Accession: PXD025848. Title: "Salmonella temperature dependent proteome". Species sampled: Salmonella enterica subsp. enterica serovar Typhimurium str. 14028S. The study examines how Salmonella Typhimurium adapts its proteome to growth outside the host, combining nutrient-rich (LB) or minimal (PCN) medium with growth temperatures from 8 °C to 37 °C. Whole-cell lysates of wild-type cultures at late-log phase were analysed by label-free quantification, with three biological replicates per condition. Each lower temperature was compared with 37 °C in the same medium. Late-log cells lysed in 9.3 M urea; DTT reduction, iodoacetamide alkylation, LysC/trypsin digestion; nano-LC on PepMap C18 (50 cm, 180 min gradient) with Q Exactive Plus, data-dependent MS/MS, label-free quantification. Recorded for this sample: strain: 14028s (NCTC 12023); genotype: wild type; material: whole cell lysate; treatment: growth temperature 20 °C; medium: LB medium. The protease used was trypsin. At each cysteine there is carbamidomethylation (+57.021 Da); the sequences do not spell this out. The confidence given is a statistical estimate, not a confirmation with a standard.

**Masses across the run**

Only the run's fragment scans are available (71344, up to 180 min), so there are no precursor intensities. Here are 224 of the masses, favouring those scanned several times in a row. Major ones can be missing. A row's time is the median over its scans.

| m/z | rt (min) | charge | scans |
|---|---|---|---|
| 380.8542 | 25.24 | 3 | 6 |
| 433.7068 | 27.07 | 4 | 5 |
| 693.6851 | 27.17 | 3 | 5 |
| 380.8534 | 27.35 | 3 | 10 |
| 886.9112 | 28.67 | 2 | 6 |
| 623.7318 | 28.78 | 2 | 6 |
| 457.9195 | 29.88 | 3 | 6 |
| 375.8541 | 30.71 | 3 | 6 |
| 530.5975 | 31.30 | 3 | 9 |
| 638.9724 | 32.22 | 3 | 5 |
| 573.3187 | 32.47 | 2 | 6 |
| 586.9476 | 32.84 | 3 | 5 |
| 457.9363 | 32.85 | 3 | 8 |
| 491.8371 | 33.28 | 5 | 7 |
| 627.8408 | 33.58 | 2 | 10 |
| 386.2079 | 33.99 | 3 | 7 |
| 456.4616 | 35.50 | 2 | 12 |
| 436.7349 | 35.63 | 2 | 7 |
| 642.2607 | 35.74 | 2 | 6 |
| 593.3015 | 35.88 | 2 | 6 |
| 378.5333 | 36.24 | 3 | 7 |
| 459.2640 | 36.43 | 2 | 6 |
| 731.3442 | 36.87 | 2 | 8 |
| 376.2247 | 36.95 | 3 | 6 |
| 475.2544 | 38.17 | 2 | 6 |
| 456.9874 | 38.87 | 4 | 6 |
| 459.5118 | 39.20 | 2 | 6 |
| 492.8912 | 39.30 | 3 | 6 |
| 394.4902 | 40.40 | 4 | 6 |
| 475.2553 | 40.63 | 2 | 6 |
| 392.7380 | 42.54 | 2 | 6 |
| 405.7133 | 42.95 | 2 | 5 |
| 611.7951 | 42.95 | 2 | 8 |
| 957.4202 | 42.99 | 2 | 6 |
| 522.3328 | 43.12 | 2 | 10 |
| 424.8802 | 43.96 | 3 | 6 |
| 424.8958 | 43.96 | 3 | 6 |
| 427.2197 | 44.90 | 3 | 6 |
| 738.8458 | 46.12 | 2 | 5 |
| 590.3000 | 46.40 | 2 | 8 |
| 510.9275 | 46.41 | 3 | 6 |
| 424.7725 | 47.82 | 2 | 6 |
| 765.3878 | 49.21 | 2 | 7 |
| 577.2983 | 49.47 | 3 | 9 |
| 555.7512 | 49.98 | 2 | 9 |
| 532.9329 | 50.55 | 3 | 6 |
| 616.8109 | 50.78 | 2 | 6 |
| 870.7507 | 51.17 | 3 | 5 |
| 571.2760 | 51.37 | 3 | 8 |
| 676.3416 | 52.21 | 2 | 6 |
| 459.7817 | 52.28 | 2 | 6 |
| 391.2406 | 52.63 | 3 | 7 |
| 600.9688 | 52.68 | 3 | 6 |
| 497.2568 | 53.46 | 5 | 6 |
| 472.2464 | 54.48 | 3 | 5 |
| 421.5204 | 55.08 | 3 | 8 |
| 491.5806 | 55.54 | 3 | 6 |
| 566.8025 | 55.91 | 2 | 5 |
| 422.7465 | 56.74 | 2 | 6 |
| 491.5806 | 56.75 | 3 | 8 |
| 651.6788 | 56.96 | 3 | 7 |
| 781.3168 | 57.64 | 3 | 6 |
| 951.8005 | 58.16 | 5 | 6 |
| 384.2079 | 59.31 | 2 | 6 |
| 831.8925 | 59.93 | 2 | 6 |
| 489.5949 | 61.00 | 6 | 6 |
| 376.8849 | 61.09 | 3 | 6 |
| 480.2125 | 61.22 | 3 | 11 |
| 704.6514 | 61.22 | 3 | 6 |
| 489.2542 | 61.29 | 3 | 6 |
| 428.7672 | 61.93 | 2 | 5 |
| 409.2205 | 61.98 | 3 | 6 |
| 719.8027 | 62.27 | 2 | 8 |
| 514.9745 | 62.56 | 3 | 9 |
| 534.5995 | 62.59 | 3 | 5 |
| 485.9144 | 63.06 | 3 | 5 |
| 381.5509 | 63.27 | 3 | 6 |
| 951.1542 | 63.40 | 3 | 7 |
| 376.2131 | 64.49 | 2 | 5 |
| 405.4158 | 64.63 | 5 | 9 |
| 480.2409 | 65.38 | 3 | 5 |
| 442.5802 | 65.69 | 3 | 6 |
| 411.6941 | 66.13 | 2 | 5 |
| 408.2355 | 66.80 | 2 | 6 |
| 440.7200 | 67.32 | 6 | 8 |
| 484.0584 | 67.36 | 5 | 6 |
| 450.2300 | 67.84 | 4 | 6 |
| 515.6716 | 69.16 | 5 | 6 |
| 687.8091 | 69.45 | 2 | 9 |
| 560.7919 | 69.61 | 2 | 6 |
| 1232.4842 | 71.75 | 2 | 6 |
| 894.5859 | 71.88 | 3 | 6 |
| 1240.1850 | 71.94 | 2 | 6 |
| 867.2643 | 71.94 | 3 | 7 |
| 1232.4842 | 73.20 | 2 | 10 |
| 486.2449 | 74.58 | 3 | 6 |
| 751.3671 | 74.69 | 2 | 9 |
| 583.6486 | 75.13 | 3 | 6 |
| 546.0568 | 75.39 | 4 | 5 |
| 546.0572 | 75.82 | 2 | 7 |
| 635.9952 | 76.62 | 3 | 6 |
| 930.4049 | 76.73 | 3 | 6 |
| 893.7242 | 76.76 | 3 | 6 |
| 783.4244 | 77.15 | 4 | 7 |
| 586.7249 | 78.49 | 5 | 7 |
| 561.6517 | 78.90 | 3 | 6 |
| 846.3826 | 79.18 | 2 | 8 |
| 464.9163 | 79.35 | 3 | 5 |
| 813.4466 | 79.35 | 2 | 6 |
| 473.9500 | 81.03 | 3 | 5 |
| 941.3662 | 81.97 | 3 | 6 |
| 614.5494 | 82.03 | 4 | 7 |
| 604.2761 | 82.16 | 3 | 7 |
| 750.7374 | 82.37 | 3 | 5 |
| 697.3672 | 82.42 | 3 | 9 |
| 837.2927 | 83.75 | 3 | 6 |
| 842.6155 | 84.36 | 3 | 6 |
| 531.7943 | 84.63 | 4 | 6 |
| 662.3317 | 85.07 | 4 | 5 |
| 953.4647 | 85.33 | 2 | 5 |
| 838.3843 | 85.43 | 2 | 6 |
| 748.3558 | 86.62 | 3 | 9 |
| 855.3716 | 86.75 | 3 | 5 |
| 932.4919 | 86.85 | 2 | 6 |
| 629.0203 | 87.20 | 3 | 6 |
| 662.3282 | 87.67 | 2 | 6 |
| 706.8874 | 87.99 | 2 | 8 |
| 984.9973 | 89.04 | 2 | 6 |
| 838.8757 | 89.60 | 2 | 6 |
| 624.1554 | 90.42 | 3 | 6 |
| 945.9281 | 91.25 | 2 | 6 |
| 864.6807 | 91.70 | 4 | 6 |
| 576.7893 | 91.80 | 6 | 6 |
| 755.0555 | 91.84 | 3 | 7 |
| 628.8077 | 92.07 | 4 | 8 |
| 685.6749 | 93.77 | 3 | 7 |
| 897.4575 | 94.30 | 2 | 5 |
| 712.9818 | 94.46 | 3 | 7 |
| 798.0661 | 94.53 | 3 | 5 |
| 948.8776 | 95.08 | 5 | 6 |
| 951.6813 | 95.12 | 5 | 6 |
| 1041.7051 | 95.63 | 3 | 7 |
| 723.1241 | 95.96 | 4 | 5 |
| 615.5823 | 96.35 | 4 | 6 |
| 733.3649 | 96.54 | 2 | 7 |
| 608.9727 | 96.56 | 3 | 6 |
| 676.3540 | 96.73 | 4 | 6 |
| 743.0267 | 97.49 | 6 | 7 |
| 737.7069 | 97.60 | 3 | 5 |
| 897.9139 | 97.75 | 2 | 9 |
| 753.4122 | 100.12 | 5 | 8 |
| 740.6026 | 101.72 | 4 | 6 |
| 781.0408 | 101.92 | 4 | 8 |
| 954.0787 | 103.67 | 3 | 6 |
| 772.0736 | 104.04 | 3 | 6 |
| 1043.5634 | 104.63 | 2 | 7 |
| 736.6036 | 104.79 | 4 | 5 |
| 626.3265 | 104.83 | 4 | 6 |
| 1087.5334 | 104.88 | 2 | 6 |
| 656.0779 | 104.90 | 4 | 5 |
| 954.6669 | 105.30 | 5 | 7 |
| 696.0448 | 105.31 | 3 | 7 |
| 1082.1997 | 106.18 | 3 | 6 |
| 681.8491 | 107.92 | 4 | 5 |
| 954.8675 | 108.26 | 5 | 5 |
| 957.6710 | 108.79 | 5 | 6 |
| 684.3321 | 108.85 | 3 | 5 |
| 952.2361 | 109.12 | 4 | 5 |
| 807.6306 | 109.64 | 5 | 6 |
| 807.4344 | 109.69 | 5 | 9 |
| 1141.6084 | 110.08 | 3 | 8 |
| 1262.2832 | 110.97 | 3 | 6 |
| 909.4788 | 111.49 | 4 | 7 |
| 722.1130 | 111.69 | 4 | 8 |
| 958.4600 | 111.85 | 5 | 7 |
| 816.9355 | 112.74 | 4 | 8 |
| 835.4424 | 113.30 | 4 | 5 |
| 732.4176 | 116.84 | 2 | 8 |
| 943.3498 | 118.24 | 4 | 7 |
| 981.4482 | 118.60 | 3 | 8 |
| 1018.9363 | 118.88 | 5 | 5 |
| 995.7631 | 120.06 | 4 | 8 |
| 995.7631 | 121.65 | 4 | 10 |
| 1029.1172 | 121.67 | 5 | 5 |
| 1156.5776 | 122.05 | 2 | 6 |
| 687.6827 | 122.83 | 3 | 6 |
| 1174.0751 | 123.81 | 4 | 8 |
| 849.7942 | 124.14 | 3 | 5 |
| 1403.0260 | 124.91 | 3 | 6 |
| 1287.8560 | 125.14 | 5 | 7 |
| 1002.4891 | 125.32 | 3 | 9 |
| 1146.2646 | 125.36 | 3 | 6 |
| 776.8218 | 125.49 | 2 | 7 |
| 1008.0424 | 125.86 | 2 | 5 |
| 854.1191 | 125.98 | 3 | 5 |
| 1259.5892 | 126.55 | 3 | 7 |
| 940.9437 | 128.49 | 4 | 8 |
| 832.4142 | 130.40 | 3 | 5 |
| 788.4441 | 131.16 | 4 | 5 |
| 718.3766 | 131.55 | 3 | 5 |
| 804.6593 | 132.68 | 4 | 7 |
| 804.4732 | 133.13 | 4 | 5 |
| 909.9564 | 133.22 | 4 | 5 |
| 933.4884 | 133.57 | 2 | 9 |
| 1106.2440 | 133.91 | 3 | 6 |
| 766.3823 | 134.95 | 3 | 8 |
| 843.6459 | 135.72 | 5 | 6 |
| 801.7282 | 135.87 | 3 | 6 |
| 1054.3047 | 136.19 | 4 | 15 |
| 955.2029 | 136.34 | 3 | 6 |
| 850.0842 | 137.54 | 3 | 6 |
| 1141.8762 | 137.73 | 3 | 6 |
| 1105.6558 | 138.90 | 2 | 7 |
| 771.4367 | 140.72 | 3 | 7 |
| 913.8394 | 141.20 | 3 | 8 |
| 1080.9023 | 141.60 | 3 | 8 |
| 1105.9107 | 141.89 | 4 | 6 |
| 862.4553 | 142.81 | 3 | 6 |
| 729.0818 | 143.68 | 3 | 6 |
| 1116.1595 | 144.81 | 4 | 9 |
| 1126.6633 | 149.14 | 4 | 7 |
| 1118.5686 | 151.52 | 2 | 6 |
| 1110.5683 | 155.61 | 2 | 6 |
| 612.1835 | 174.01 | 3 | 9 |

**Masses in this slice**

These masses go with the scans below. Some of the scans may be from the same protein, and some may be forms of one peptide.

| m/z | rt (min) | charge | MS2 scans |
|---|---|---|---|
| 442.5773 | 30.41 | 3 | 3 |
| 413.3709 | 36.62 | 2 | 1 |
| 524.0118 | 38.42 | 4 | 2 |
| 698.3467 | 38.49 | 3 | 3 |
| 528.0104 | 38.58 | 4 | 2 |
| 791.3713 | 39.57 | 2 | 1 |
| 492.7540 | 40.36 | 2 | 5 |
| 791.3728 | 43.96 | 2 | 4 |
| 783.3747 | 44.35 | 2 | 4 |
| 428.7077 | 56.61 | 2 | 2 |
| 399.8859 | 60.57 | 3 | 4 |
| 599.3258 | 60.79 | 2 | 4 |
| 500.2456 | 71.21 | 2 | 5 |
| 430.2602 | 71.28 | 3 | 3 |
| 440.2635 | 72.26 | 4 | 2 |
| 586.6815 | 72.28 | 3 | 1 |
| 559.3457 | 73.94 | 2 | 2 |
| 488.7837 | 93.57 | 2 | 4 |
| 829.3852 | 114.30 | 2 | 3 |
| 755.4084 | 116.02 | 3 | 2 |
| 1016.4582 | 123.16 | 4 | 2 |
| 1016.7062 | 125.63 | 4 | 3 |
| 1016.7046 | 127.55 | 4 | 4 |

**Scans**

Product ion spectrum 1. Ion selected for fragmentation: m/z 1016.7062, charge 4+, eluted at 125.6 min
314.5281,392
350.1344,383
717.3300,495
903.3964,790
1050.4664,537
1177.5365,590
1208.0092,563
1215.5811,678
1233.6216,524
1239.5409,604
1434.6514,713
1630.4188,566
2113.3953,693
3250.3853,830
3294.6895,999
Assignments: [(717.3300, "y6"), (903.3964, "y8 +GE"), (1050.4664, "y9 +F"), (350.1344, "b3 +ADY")]
Possible peptides:
#1 ADYADSLTEN(+0.98)GTHGSDSLESAQREIAFFFGEGEVCPR	30%
#2 ADYADSLTENGTHGSDSLESAQ(+0.98)REIAFFFGEGEVCPR	20%
#3 ADYADSLTENGTHGSDSLESAQREIAFFFGEGEVCPR selected as M+1	10%
#4 something unlisted	40%
Source protein: Nucleoside diphosphate kinase (ndk, P65534), if the peptide is right

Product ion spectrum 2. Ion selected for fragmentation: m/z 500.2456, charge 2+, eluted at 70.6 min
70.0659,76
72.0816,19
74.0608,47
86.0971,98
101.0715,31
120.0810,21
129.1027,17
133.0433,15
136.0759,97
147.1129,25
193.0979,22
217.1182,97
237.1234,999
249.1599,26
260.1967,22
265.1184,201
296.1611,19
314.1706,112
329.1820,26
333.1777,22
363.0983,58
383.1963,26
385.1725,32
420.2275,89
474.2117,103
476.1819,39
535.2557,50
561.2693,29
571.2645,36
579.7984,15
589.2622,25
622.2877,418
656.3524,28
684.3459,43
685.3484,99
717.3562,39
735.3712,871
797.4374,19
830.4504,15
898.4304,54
Assignments: [(147.1129, "y1 +K"), (260.1967, "y2 +L"), (420.2275, "y3 +C"), (535.2557, "y4 +D"), (622.2877, "y5 +S"), (735.3712, "y6 +L"), (898.4304, "y7 +Y"), (265.1184, "b2 +TY"), (129.1027, "y1-H2O"), (717.3562, "y6-H2O"), (74.0608, "a1"), (237.1234, "a2"), (363.0983, "int(SDC)"), (476.1819, "int(LSDC)"), (86.0971, "imm L/I"), (133.0433, "imm C(cam)"), (136.0759, "imm Y")]
Possible peptides:
#1 TYLSDCLK	99%
Source protein: Phosphate starvation-inducible protein PsiF (psiF, A0A0F6AXK2)

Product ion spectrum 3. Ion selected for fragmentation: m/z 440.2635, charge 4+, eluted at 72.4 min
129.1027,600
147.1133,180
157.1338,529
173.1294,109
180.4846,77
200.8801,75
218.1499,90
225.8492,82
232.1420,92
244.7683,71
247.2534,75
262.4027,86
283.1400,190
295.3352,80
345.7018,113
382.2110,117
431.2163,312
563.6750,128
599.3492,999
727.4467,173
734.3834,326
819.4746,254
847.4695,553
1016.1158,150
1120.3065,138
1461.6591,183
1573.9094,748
Assignments: [(147.1133, "y1 +K"), (218.1499, "y2 +A"), (599.3492, "y6"), (727.4467, "y7 +K"), (1573.9094, "y14"), (129.1027, "y1-H2O"), (157.1338, "a2"), (283.1400, "int(PNA)"), (382.2110, "int(PNAV)")]
Possible peptides:
#1 AIERTFSIIKPNAVAK	90%
Source protein: Nucleoside diphosphate kinase (ndk, P65534)

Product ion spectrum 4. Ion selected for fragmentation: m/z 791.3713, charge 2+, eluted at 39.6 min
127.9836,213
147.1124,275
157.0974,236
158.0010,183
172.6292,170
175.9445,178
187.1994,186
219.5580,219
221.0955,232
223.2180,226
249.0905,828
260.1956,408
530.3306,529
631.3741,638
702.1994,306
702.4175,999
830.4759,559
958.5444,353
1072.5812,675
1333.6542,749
Assignments: [(147.1124, "y1 +K"), (260.1956, "y2 +L"), (530.3306, "y5 +AQA"), (631.3741, "y6 +T"), (702.4175, "y7 +A"), (830.4759, "y8 +Q"), (958.5444, "y9 +Q"), (1072.5812, "y10 +N"), (1333.6542, "y12 +TC"), (249.0905, "b2 +M(+15.99)T"), (221.0955, "a2")]
Possible peptides:
#1 M(+15.99)TTCNQQATAQALK	99%
Source protein: Phosphate starvation-inducible protein PsiF (psiF, A0A0F6AXK2)

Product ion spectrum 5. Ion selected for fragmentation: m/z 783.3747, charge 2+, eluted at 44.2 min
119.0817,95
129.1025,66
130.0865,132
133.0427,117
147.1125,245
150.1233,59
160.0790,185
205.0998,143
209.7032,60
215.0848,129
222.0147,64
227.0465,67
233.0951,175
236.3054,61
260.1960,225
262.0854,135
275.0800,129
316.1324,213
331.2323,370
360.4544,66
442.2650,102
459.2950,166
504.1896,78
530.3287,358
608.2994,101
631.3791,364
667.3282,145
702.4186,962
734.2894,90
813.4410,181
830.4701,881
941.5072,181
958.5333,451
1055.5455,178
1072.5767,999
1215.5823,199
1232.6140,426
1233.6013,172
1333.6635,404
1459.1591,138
Relative to scan 4, this peptide measures about 15.99 Da lighter. Shared peaks include that scan's y2, y5, y6, y7, y8, y9, y10 and y12. Shifted by that mass: scan 4's b2 to 233.0951.
Assignments: [(147.1125, "y1 +K"), (260.1960, "y2 +L"), (331.2323, "y3 +A"), (459.2950, "y4 +Q"), (530.3287, "y5 +A"), (631.3791, "y6 +T"), (702.4186, "y7 +A"), (830.4701, "y8 +Q"), (958.5333, "y9 +Q"), (1072.5767, "y10 +N"), (1232.6140, "y11 +C"), (1333.6635, "y12 +T"), (667.3282, "y12^2+"), (233.0951, "b2 +MT"), (129.1025, "y1-H2O"), (130.0865, "y1-NH3"), (442.2650, "y4-NH3"), (813.4410, "y8-NH3"), (941.5072, "y9-NH3"), (1055.5455, "y10-NH3"), (1215.5823, "y11-NH3"), (608.2994, "y11-NH3^2+"), (215.0848, "b2-H2O"), (316.1324, "b3-H2O"), (205.0998, "a2"), (262.0854, "int(TC)"), (275.0800, "int(CN)"), (504.1896, "int(TCNQ)"), (133.0427, "imm C(cam)")]
Possible peptides:
#1 MTTCNQQATAQALK	99%
Source protein: Phosphate starvation-inducible protein PsiF (psiF, A0A0F6AXK2)

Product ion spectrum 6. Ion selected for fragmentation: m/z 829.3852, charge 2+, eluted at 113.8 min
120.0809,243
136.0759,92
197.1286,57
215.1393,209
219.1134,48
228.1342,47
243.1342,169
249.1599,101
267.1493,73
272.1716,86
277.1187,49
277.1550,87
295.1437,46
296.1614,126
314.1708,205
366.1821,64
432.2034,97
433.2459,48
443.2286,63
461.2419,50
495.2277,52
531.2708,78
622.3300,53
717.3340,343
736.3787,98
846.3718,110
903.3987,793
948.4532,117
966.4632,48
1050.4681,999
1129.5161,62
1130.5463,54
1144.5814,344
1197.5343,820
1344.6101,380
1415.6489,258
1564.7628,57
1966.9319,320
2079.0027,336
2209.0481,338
Assignments: [(272.1716, "y2 +PR"), (432.2034, "y3 +C"), (531.2708, "y4 +V"), (717.3340, "y6 +GE"), (846.3718, "y7 +E"), (903.3987, "y8 +G"), (1050.4681, "y9 +F"), (1197.5343, "y10 +F"), (1344.6101, "y11 +F"), (1415.6489, "y12 +A"), (243.1342, "b2 +EI"), (314.1708, "b3 +A"), (461.2419, "b4 +F"), (296.1614, "b3-H2O"), (443.2286, "b4-H2O"), (215.1393, "a2"), (433.2459, "a4"), (219.1134, "int(AF)"), (267.1493, "int(FF-CO)"), (295.1437, "int(FF)"), (366.1821, "int(AFF)"), (120.0809, "imm F")]
Possible peptides:
#1 EIAFFFGEGEVCPR	99%
Source protein: Nucleoside diphosphate kinase (ndk, P65534)
Likely also present: LYELCEIAREELTEGGYNIGR (3+), giving b2 277.1550, y5 622.3300, y7 736.3787, y9 966.4632, y14 1564.7628, y17 1966.9319, y19 2209.0481

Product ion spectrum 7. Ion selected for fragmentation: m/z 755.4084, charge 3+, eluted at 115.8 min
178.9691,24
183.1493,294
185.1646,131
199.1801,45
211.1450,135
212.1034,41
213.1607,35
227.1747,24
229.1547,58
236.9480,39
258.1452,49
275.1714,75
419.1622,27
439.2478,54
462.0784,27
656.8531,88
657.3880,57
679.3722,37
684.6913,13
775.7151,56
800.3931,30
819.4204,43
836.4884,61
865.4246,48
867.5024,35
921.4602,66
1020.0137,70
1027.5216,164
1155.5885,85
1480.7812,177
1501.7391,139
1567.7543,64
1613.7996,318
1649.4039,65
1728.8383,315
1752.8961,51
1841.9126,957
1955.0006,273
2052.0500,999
Assignments: [(275.1714, "y2 +QK"), (679.3722, "y5 +QYL"), (656.8531, "y10^2+"), (1613.7996, "y12 +WD"), (1728.8383, "y13 +D"), (1841.9126, "y14 +I"), (921.4602, "y14^2+"), (1955.0006, "y15 +I"), (2052.0500, "y16 +P"), (684.6913, "y16^3+"), (213.1607, "b2 +VL"), (258.1452, "y2-NH3"), (185.1646, "a2"), (183.1493, "int(LP-CO)"), (199.1801, "int(II-CO)"), (211.1450, "int(LP)"), (227.1747, "int(II)")]
Possible peptides:
#1 VLPIIDWDNRTVYQYLQK	90%
Source protein: Phosphoadenosine 5'-phosphosulfate reductase (cysH, P17853)

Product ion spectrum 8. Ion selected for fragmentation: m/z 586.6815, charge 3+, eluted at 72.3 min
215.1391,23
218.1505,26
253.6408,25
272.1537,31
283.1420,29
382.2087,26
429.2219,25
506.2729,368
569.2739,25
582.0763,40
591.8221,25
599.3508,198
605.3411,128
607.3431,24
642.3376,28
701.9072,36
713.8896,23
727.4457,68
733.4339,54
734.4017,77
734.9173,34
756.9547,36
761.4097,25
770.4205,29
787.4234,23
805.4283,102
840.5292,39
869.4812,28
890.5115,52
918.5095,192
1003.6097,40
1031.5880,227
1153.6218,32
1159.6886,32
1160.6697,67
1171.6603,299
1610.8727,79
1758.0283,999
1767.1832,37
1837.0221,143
Same neutral mass as scan 3, at another charge and at about the same time. Recurring here: scan 3's y2, y6 and y7.
Assignments: [(218.1505, "y2 +AK"), (599.3508, "y6"), (727.4457, "y7 +K"), (840.5292, "y8 +I"), (805.4283, "b7"), (918.5095, "b8 +I"), (1031.5880, "b9 +I"), (1159.6886, "b10 +K"), (890.5115, "a8"), (1758.0283, "parent"), (283.1420, "int(PNA)"), (382.2087, "int(PNAV)")]
Possible peptides:
#1 AIERTFSIIKPNAVAK	90%
Source protein: Nucleoside diphosphate kinase (ndk, P65534)

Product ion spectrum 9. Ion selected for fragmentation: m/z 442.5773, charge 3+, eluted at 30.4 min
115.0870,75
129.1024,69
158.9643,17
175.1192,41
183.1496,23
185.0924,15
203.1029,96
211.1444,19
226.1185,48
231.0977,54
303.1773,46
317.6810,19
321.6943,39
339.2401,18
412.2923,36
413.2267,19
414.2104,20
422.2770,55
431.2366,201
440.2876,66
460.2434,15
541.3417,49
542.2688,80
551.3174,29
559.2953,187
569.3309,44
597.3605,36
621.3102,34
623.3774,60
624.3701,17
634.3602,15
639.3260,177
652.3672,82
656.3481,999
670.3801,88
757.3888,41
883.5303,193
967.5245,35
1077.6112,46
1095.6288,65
Assignments: [(175.1192, "y1 +R"), (303.1773, "y2 +Q"), (431.2366, "y3 +Q"), (559.2953, "y4 +Q"), (656.3481, "y5 +P"), (757.3888, "y6 +T"), (967.5245, "y8 +PL"), (1095.6288, "y9 +K"), (231.0977, "b2 +TE"), (569.3309, "b5 +KPL"), (670.3801, "b6 +T"), (413.2267, "y3-H2O"), (414.2104, "y3-NH3"), (542.2688, "y4-NH3"), (639.3260, "y5-NH3"), (1077.6112, "y9-H2O"), (551.3174, "b5-H2O"), (652.3672, "b6-H2O"), (203.1029, "a2"), (183.1496, "int(PL-CO)"), (211.1444, "int(PL)"), (226.1185, "int(PQ)"), (339.2401, "int(KPL)"), (440.2876, "int(KPLT)")]
Possible peptides:
#1 TEKPLTPQQQR	99%
Source protein: Phosphate starvation-inducible protein PsiF (psiF, A0A0F6AXK2)

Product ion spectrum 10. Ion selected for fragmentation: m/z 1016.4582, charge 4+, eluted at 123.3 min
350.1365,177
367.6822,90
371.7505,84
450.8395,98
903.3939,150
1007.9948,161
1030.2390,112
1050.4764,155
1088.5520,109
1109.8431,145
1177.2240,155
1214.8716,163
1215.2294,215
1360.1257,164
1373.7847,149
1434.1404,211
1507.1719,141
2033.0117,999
Assignments: [(903.3939, "y8"), (1050.4764, "y9 +F"), (1109.8431, "y30^3+"), (1214.8716, "y33^3+ +DSL"), (350.1365, "b3 +ADY"), (1360.1257, "b26^2+"), (1507.1719, "b28^2+ +FF")]
Possible peptides:
#1 ADYADSLTENGTHGSDSLESAQREIAFFFGEGEVCPR	60%
#2 something unlisted	40%
Source protein: Nucleoside diphosphate kinase (ndk, P65534), if the peptide is right

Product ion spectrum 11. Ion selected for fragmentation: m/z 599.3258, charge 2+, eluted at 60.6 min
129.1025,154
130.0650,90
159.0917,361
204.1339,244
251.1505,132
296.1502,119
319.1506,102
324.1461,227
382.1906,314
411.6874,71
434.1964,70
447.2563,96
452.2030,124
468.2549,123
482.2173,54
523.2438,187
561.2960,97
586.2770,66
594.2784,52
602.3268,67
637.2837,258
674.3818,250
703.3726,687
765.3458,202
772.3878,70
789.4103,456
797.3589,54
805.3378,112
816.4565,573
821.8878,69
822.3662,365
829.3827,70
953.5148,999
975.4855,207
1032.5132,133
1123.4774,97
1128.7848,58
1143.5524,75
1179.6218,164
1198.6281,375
Assignments: [(602.3268, "y5"), (703.3726, "y6 +T"), (816.4565, "y7 +L"), (953.5148, "y8 +H"), (382.1906, "b3 +MLH"), (468.2549, "y8-H2O^2+")]
Possible peptides:
#1 MLHLTVEQAR	90%
Source protein: Nucleoside diphosphate kinase (ndk, P65534)
Likely also present: HWQANQGWDLNKDGK (3+), giving y2 204.1339, b2 324.1461, y4 447.2563, b3 452.2030, b4 523.2438, y5 561.2960, b5 637.2837, y6 674.3818, b6 765.3458, y7 789.4103, b7 822.3662, y8 975.4855, y9 1032.5132

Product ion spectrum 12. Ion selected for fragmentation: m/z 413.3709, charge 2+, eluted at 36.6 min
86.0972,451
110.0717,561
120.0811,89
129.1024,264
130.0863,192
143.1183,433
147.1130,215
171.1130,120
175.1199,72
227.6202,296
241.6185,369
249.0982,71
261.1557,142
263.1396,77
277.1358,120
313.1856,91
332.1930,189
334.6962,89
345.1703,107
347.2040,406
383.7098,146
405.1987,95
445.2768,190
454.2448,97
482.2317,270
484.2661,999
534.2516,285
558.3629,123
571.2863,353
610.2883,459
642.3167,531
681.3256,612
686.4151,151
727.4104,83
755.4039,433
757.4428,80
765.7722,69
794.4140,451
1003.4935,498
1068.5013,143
Assignments: none
Possible peptides: none found

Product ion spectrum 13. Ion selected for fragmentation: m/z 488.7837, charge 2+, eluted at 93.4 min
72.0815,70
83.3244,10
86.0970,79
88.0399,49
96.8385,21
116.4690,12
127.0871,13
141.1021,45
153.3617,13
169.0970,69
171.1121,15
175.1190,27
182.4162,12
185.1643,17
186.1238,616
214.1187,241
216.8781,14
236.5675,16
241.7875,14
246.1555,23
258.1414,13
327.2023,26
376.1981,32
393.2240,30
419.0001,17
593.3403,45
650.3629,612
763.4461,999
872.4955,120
Assignments: [(175.1190, "y1 +R"), (246.1555, "y2 +A"), (393.2240, "y3 +F"), (593.3403, "y5 +SI"), (650.3629, "y6 +G"), (763.4461, "y7 +I"), (214.1187, "b2 +NV"), (327.2023, "b3 +I"), (376.1981, "y3-NH3"), (186.1238, "a2"), (171.1121, "int(IG)"), (72.0815, "imm V"), (86.0970, "imm L/I")]
Possible peptides:
#1 NVIGSIFAR	99%
Source protein: Nucleoside diphosphate kinase (ndk, P65534)

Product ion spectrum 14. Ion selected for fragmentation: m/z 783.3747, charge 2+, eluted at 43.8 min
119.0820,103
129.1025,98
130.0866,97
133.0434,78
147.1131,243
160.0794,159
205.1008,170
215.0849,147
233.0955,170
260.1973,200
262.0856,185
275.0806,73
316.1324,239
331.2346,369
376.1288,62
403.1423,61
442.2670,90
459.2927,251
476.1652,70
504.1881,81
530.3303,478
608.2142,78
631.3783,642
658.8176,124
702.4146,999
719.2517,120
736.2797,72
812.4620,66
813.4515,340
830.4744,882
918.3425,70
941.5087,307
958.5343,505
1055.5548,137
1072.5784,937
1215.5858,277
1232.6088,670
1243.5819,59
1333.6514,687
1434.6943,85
Same precursor as scan 5 and at about the same time. The peaks in common include scan 5's y5, y6, y7, y8, y9, y10, y11 and y12.
Assignments: [(147.1131, "y1 +K"), (260.1973, "y2 +L"), (331.2346, "y3 +A"), (459.2927, "y4 +Q"), (530.3303, "y5 +A"), (631.3783, "y6 +T"), (702.4146, "y7 +A"), (830.4744, "y8 +Q"), (958.5343, "y9 +Q"), (1072.5784, "y10 +N"), (1232.6088, "y11 +C"), (1333.6514, "y12 +T"), (1434.6943, "y13 +T"), (233.0955, "b2 +MT"), (608.2142, "b5 +TCN"), (736.2797, "b6 +Q"), (129.1025, "y1-H2O"), (130.0866, "y1-NH3"), (442.2670, "y4-NH3"), (812.4620, "y8-H2O"), (813.4515, "y8-NH3"), (941.5087, "y9-NH3"), (1055.5548, "y10-NH3"), (1215.5858, "y11-NH3"), (658.8176, "y12-NH3^2+"), (215.0849, "b2-H2O"), (316.1324, "b3-H2O"), (476.1652, "b4-H2O"), (719.2517, "b6-NH3"), (918.3425, "b8-NH3"), (205.1008, "a2"), (262.0856, "int(TC)"), (275.0806, "int(CN)"), (376.1288, "int(TCN)"), (403.1423, "int(CNQ)"), (504.1881, "int(TCNQ)"), (133.0434, "imm C(cam)")]
Possible peptides:
#1 MTTCNQQATAQALK	99%
Source protein: Phosphate starvation-inducible protein PsiF (psiF, A0A0F6AXK2)

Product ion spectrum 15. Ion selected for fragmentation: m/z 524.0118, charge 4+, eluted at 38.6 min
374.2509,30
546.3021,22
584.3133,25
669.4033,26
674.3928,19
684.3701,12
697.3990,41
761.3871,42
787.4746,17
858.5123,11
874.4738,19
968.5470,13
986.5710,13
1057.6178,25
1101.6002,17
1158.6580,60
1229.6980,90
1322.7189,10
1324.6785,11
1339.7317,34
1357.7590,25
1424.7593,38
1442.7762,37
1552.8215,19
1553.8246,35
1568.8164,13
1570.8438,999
Compared with scan 5, this peptide measures about 527.28 Da heavier. Moved by the same mass: scan 5's y1 to 674.3928 (y6 here), y2 to 787.4746 (y7 here), y3 to 858.5123 (y8 here), y4 to 986.5710 (y9 here), y5 to 1057.6178 (y10 here).
Assignments: [(374.2509, "y3 +ARK"), (546.3021, "y5 +GD"), (674.3928, "y6 +K"), (787.4746, "y7 +L"), (858.5123, "y8 +A"), (986.5710, "y9 +Q"), (1057.6178, "y10 +A"), (1158.6580, "y11 +T"), (1229.6980, "y12 +A"), (1357.7590, "y13 +Q"), (968.5470, "y9-H2O"), (1339.7317, "y13-H2O")]
Possible peptides:
#1 MTTCNQQATAQALKGDARK	99%
Source protein: Phosphate starvation-inducible protein PsiF (psiF, A0A0F6AXK2)
Likely also present: GQRELIIGDRQTGK (3+), giving b5 584.3133, b6 697.3990, y7 761.3871, y8 874.4738, b13 1424.7593

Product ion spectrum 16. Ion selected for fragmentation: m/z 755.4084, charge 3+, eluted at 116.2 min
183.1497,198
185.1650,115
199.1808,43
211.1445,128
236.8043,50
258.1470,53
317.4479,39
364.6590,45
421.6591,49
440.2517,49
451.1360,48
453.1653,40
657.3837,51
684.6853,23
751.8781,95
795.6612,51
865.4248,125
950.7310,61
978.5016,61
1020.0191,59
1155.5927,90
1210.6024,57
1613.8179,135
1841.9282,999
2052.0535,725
Same precursor as scan 7 and at about the same time. Shared peaks include scan 7's y12, y14, y16 and y16^3+.
Assignments: [(1613.8179, "y12"), (1841.9282, "y14 +ID"), (2052.0535, "y16 +PI"), (684.6853, "y16^3+"), (258.1470, "y2-NH3"), (185.1650, "a2"), (183.1497, "int(LP-CO)"), (211.1445, "int(LP)")]
Possible peptides:
#1 VLPIIDWDNRTVYQYLQK	60%
#2 something unlisted	40%
Source protein: Phosphoadenosine 5'-phosphosulfate reductase (cysH, P17853), if the peptide is right

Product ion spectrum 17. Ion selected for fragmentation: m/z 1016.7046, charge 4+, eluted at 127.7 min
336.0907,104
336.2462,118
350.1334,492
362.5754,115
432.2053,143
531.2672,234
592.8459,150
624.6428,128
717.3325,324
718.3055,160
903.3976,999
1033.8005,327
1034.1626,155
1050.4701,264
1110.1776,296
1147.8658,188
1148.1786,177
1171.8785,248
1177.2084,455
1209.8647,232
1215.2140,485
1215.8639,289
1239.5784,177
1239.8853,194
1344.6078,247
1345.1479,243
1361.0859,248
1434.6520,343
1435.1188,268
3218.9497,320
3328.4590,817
Relative to scan 6, the neutral mass is about 2406.03 Da heavier. The peaks in common include that scan's y3, y4, y6, y8, y9 and y11.
Assignments: [(432.2053, "y3 +CPR"), (531.2672, "y4 +V"), (717.3325, "y6 +GE"), (903.3976, "y8 +GE"), (1050.4701, "y9 +F"), (1344.6078, "y11 +FF"), (3328.4590, "y30"), (1110.1776, "y30^3+"), (1147.8658, "y31^3+ +L"), (1215.2140, "y33^3+ +DS"), (350.1334, "b3 +ADY"), (718.3055, "b7-H2O")]
Possible peptides:
#1 ADYADSLTEN(+0.98)GTHGSDSLESAQREIAFFFGEGEVCPR	65%
#2 something unlisted	35%
Source protein: Nucleoside diphosphate kinase (ndk, P65534), if the peptide is right

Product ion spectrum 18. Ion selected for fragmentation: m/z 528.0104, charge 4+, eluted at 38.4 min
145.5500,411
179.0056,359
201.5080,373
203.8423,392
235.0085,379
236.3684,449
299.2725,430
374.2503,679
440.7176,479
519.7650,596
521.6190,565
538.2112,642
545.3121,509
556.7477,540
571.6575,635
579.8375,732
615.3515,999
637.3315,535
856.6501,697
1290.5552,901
Assignments: [(374.2503, "y3 +ARK"), (579.8375, "y11^2+"), (615.3515, "y12^2+ +A")]
Possible peptides:
#1 M(+15.99)TTCNQQATAQALKGDARK	60%
#2 something unlisted	40%
Source protein: Phosphate starvation-inducible protein PsiF (psiF, A0A0F6AXK2), if the peptide is right

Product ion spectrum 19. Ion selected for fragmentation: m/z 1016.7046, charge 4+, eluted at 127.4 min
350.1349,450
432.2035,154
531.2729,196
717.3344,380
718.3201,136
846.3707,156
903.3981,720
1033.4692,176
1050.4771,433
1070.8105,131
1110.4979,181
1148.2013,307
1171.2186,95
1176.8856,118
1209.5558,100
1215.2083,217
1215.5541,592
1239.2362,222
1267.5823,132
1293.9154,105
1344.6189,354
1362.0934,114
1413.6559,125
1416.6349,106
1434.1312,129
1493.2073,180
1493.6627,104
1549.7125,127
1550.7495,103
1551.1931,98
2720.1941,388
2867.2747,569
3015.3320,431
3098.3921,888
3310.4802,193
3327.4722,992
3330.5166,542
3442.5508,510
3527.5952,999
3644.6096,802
Against scan 6, this peptide measures about 2406.03 Da heavier. Shared peaks include that scan's y3, y4, y6, y7, y8, y9 and y11. Shifted by that mass: scan 6's b3 to 2720.1941 (b26 here), b4 to 2867.2747 (b27 here).
Assignments: [(432.2035, "y3 +CPR"), (531.2729, "y4 +V"), (717.3344, "y6 +GE"), (846.3707, "y7 +E"), (903.3981, "y8 +G"), (1050.4771, "y9 +F"), (1344.6189, "y11 +FF"), (3098.3921, "y28"), (1549.7125, "y28^2+"), (1033.4692, "y28^3+"), (1176.8856, "y32^3+"), (1215.2083, "y33^3+ +D"), (350.1349, "b3 +ADY"), (2720.1941, "b26"), (2867.2747, "b27 +F"), (1434.1312, "b27^2+"), (3310.4802, "y30-H2O")]
Possible peptides:
#1 ADYADSLTEN(+0.98)GTHGSDSLESAQREIAFFFGEGEVCPR	55%
#2 ADYADSLTENGTHGSDSLESAQ(+0.98)REIAFFFGEGEVCPR	25%
#3 something unlisted	20%
Source protein: Nucleoside diphosphate kinase (ndk, P65534)

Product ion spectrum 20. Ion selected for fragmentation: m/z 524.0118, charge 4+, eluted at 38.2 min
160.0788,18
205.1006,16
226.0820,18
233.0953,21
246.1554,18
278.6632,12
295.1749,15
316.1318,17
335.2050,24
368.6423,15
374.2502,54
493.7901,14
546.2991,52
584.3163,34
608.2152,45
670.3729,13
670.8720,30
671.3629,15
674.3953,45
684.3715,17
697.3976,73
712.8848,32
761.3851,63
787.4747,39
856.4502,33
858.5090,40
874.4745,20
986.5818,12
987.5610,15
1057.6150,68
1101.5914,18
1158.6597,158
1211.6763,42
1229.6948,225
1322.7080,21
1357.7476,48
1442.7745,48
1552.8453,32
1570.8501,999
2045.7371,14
The same precursor as scan 15 and at about the same time. Recurring here: scan 15's y6, y7, y8, y9, y10, y11, y12 and y13.
Assignments: [(374.2502, "y3 +ARK"), (546.2991, "y5 +GD"), (674.3953, "y6 +K"), (787.4747, "y7 +L"), (858.5090, "y8 +A"), (986.5818, "y9 +Q"), (493.7901, "y9^2+"), (1057.6150, "y10 +A"), (1158.6597, "y11 +T"), (1229.6948, "y12 +A"), (1357.7476, "y13 +Q"), (233.0953, "b2 +MT"), (608.2152, "b5 +TCN"), (1211.6763, "y12-H2O"), (670.3729, "y13-H2O^2+"), (670.8720, "y13-NH3^2+"), (316.1318, "b3-H2O"), (205.1006, "a2")]
Possible peptides:
#1 MTTCNQQATAQALKGDARK	99%
Source protein: Phosphate starvation-inducible protein PsiF (psiF, A0A0F6AXK2)

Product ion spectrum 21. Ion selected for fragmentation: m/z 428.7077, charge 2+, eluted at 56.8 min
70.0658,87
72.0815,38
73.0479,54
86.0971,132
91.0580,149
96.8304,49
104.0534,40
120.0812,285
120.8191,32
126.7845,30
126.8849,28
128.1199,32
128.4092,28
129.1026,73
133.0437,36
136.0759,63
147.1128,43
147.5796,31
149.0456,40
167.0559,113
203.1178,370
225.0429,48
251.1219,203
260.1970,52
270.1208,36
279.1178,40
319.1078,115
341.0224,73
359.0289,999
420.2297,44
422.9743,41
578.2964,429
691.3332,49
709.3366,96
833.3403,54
Assignments: [(147.1128, "y1 +K"), (260.1970, "y2 +L"), (420.2297, "y3 +C"), (578.2964, "y5 +SA"), (709.3366, "y6 +M"), (279.1178, "b2 +FM"), (129.1026, "y1-H2O"), (691.3332, "y6-H2O"), (251.1219, "a2"), (319.1078, "int(SAC)"), (86.0971, "imm L/I"), (104.0534, "imm M"), (120.0812, "imm F"), (133.0437, "imm C(cam)")]
Possible peptides:
#1 FMSACLK	99%
Source protein: Phosphate starvation-inducible protein PsiF (psiF, A0A0F6AXK2)

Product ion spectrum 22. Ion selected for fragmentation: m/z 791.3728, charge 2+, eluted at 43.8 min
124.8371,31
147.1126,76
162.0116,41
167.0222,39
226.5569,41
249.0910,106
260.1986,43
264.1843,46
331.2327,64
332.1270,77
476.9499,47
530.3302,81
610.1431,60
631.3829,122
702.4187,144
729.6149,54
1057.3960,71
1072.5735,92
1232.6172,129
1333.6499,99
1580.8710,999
The same precursor as scan 4, but 4 min later. Recurring here: scan 4's b2, y1, y2, y5, y6, y7, y10 and y12.
Assignments: [(147.1126, "y1 +K"), (260.1986, "y2 +L"), (331.2327, "y3 +A"), (530.3302, "y5 +AQ"), (631.3829, "y6 +T"), (702.4187, "y7 +A"), (1072.5735, "y10 +NQQ"), (1232.6172, "y11 +C"), (1333.6499, "y12 +T"), (249.0910, "b2 +M(+15.99)T"), (332.1270, "b3-H2O")]
Possible peptides:
#1 M(+15.99)TTCNQQATAQALK	99%
Source protein: Phosphate starvation-inducible protein PsiF (psiF, A0A0F6AXK2)

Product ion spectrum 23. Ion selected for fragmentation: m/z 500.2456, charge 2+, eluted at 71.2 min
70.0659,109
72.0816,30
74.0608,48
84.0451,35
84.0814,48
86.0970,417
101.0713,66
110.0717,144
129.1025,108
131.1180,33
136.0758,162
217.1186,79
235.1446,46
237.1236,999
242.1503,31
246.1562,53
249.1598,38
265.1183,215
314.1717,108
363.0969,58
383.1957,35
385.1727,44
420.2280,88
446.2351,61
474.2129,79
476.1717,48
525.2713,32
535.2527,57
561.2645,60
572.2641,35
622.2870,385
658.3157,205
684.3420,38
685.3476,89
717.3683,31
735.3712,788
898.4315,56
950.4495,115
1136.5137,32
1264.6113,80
The same precursor as scan 2. The peaks in common include that scan's b2, y3, y4, y5, y6 and y7.
Assignments: [(420.2280, "y3 +CLK"), (535.2527, "y4 +D"), (622.2870, "y5 +S"), (735.3712, "y6 +L"), (898.4315, "y7 +Y"), (265.1183, "b2 +TY"), (129.1025, "y1-H2O"), (74.0608, "a1"), (237.1236, "a2"), (363.0969, "int(SDC)"), (84.0814, "imm K-NH3"), (86.0970, "imm L/I"), (136.0758, "imm Y")]
Possible peptides:
#1 TYLSDCLK	99%
Source protein: Phosphate starvation-inducible protein PsiF (psiF, A0A0F6AXK2)

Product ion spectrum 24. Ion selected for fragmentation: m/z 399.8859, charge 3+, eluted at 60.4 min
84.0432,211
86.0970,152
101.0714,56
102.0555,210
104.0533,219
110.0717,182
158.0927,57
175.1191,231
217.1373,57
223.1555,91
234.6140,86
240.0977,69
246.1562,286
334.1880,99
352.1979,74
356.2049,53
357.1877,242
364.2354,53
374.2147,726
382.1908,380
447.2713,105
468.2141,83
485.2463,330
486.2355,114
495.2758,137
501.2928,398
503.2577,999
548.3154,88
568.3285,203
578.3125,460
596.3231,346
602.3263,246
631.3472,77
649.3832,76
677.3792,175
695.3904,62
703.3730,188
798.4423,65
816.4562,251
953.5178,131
The same neutral mass as scan 11, at another charge and at about the same time. The peaks in common include that scan's b3, y5, y6, y7 and y8.
Assignments: [(175.1191, "y1 +R"), (246.1562, "y2 +A"), (374.2147, "y3 +Q"), (503.2577, "y4 +E"), (602.3263, "y5 +V"), (703.3730, "y6 +T"), (816.4562, "y7 +L"), (953.5178, "y8 +H"), (382.1908, "b3 +MLH"), (495.2758, "b4 +L"), (596.3231, "b5 +T"), (695.3904, "b6 +V"), (158.0927, "y1-NH3"), (356.2049, "y3-H2O"), (357.1877, "y3-NH3"), (485.2463, "y4-H2O"), (486.2355, "y4-NH3"), (798.4423, "y7-H2O"), (578.3125, "b5-H2O"), (677.3792, "b6-H2O"), (217.1373, "a2"), (568.3285, "a5"), (334.1880, "int(HLT-H2O)"), (352.1979, "int(HLT)"), (364.2354, "int(LHL)"), (84.0432, "imm E-H2O"), (86.0970, "imm L/I"), (101.0714, "imm Q"), (102.0555, "imm E"), (104.0533, "imm M"), (110.0717, "imm H")]
Possible peptides:
#1 MLHLTVEQAR	99%
Source protein: Nucleoside diphosphate kinase (ndk, P65534)

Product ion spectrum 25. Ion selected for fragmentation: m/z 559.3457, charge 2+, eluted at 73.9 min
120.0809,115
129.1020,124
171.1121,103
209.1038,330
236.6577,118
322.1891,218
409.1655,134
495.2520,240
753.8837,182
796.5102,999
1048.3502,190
Assignments: [(796.5102, "y7"), (209.1038, "b2 +AH"), (322.1891, "b3 +L")]
Possible peptides:
#1 AHLPVLAIQR	55%
#2 something unlisted	45%
Source protein: Phosphoadenosine 5'-phosphosulfate reductase (cysH, P17853), if the peptide is right

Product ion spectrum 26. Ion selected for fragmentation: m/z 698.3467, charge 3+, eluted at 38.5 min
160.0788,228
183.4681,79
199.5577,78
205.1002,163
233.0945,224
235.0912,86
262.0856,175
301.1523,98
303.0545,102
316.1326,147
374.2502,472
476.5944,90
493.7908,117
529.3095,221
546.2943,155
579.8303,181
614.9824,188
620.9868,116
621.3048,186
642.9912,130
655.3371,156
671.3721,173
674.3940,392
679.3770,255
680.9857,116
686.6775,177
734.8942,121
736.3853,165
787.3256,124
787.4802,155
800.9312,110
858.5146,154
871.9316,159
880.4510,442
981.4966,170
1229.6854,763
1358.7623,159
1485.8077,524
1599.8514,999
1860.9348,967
The same neutral mass as scan 15, in a different charge state and at about the same time. The peaks in common include scan 15's y3, y5, y6, y7, y8 and y12.
Assignments: [(374.2502, "y3 +ARK"), (546.2943, "y5 +GD"), (674.3940, "y6 +K"), (787.4802, "y7 +L"), (858.5146, "y8 +A"), (493.7908, "y9^2+ +Q"), (529.3095, "y10^2+ +A"), (579.8303, "y11^2+ +T"), (1229.6854, "y12 +A"), (679.3770, "y13^2+ +Q"), (1485.8077, "y14 +Q"), (1599.8514, "y15 +N"), (880.4510, "y16^2+ +C"), (1860.9348, "y17 +T"), (981.4966, "y18^2+ +T"), (233.0945, "b2 +MT"), (734.8942, "y14-NH3^2+"), (871.9316, "y16-NH3^2+"), (316.1326, "b3-H2O"), (205.1002, "a2"), (262.0856, "int(TC)"), (301.1523, "int(QAT)")]
Possible peptides:
#1 MTTCNQQATAQALKGDARK	99%
Source protein: Phosphate starvation-inducible protein PsiF (psiF, A0A0F6AXK2)

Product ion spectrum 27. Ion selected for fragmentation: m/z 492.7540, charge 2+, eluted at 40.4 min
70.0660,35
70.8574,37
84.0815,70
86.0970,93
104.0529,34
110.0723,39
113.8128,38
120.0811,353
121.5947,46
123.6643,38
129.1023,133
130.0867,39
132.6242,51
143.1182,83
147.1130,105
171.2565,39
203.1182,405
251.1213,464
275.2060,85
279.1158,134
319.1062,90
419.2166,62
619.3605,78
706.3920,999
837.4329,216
Against scan 21, the neutral mass is about 128.09 Da heavier. Shared peaks include scan 21's b2 and y1. Moved by the same mass: that scan's y5 to 706.3920 (y6 here), y6 to 837.4329 (y7 here).
Assignments: [(147.1130, "y1 +K"), (275.2060, "y2 +K"), (619.3605, "y5 +ACL"), (706.3920, "y6 +S"), (837.4329, "y7 +M"), (419.2166, "y7^2+"), (279.1158, "b2 +FM"), (129.1023, "y1-H2O"), (130.0867, "y1-NH3"), (251.1213, "a2"), (319.1062, "int(SAC)"), (84.0815, "imm K-NH3"), (86.0970, "imm L/I"), (104.0529, "imm M"), (120.0811, "imm F")]
Possible peptides:
#1 FMSACLKK	99%
Source protein: Phosphate starvation-inducible protein PsiF (psiF, A0A0F6AXK2)

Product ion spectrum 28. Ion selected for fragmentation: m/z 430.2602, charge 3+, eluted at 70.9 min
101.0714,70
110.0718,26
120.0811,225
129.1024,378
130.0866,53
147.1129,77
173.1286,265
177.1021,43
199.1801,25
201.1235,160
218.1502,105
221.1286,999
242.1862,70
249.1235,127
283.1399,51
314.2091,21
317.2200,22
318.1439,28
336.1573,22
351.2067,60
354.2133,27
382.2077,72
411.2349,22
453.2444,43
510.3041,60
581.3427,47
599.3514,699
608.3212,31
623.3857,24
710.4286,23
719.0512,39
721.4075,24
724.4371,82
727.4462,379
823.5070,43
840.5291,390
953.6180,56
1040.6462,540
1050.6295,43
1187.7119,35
Relative to scan 8, the neutral mass is about 469.26 Da lighter. Recurring here: that scan's y2, y6, y7 and y8. Moved by the same mass: scan 8's b7 to 336.1573 (b3 here).
Assignments: [(147.1129, "y1 +K"), (218.1502, "y2 +A"), (317.2200, "y3 +V"), (599.3514, "y6 +PNA"), (727.4462, "y7 +K"), (840.5291, "y8 +I"), (953.6180, "y9 +I"), (1040.6462, "y10 +S"), (1187.7119, "y11 +F"), (249.1235, "b2 +TF"), (336.1573, "b3 +S"), (129.1024, "y1-H2O"), (130.0866, "y1-NH3"), (201.1235, "y2-NH3"), (823.5070, "y8-NH3"), (318.1439, "b3-H2O"), (221.1286, "a2"), (242.1862, "int(IK)"), (283.1399, "int(PNA)"), (314.2091, "int(SII)"), (382.2077, "int(PNAV)"), (411.2349, "int(KPNA)"), (453.2444, "int(PNAVA)"), (120.0811, "imm F")]
Possible peptides:
#1 TFSIIKPNAVAK	99%
Source protein: Nucleoside diphosphate kinase (ndk, P65534)

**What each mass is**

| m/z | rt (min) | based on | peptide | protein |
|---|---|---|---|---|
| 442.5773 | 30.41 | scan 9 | TEKPLTPQQQR | psiF |
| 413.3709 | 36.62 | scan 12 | unknown | - |
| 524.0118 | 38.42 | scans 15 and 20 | MTTCNQQATAQALKGDARK | psiF |
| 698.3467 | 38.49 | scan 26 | MTTCNQQATAQALKGDARK | psiF |
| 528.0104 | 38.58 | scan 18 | M(+15.99)TTCNQQATAQALKGDARK (uncertain) | psiF, if the peptide is right |
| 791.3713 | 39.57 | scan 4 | M(+15.99)TTCNQQATAQALK | psiF |
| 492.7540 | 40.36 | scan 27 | FMSACLKK | psiF |
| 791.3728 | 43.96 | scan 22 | M(+15.99)TTCNQQATAQALK | psiF |
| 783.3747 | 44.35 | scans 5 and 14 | MTTCNQQATAQALK | psiF |
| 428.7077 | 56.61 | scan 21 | FMSACLK | psiF |
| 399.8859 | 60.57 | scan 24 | MLHLTVEQAR | ndk |
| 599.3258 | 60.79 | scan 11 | MLHLTVEQAR | ndk |
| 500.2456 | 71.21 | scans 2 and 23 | TYLSDCLK | psiF |
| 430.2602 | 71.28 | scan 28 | TFSIIKPNAVAK | ndk |
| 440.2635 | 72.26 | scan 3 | AIERTFSIIKPNAVAK | ndk |
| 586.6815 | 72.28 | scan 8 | AIERTFSIIKPNAVAK | ndk |
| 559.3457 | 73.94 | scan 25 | AHLPVLAIQR (uncertain) | cysH, if the peptide is right |
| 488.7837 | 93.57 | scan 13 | NVIGSIFAR | ndk |
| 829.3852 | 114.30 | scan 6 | EIAFFFGEGEVCPR | ndk |
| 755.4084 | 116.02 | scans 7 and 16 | VLPIIDWDNRTVYQYLQK | cysH |
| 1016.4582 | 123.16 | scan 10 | ADYADSLTENGTHGSDSLESAQREIAFFFGEGEVCPR (uncertain) | ndk, if the peptide is right |
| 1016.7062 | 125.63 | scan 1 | ADYADSLTEN(+0.98)GTHGSDSLESAQREIAFFFGEGEVCPR (only a guess) | ndk, if the peptide is right |
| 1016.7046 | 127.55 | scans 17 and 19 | ADYADSLTEN(+0.98)GTHGSDSLESAQREIAFFFGEGEVCPR (uncertain) | ndk, if the peptide is right |

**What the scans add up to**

- Scans 2, 4, 5, 9, 14, 15, 20, 21, 22, 23, 26 and 27: 6 peptides of Phosphate starvation-inducible protein PsiF (psiF, A0A0F6AXK2). These scans cover residues 22-59 and 97-104 of its 106 residues. Scan 18 may belong here too.
- Scans 3, 6, 8, 11, 13, 19, 24 and 28: 6 peptides of Nucleoside diphosphate kinase (ndk, P65534). These scans cover residues 2-26, 39-48 and 105-141 of its 143 residues. Scans 1, 10 and 17 may belong here too.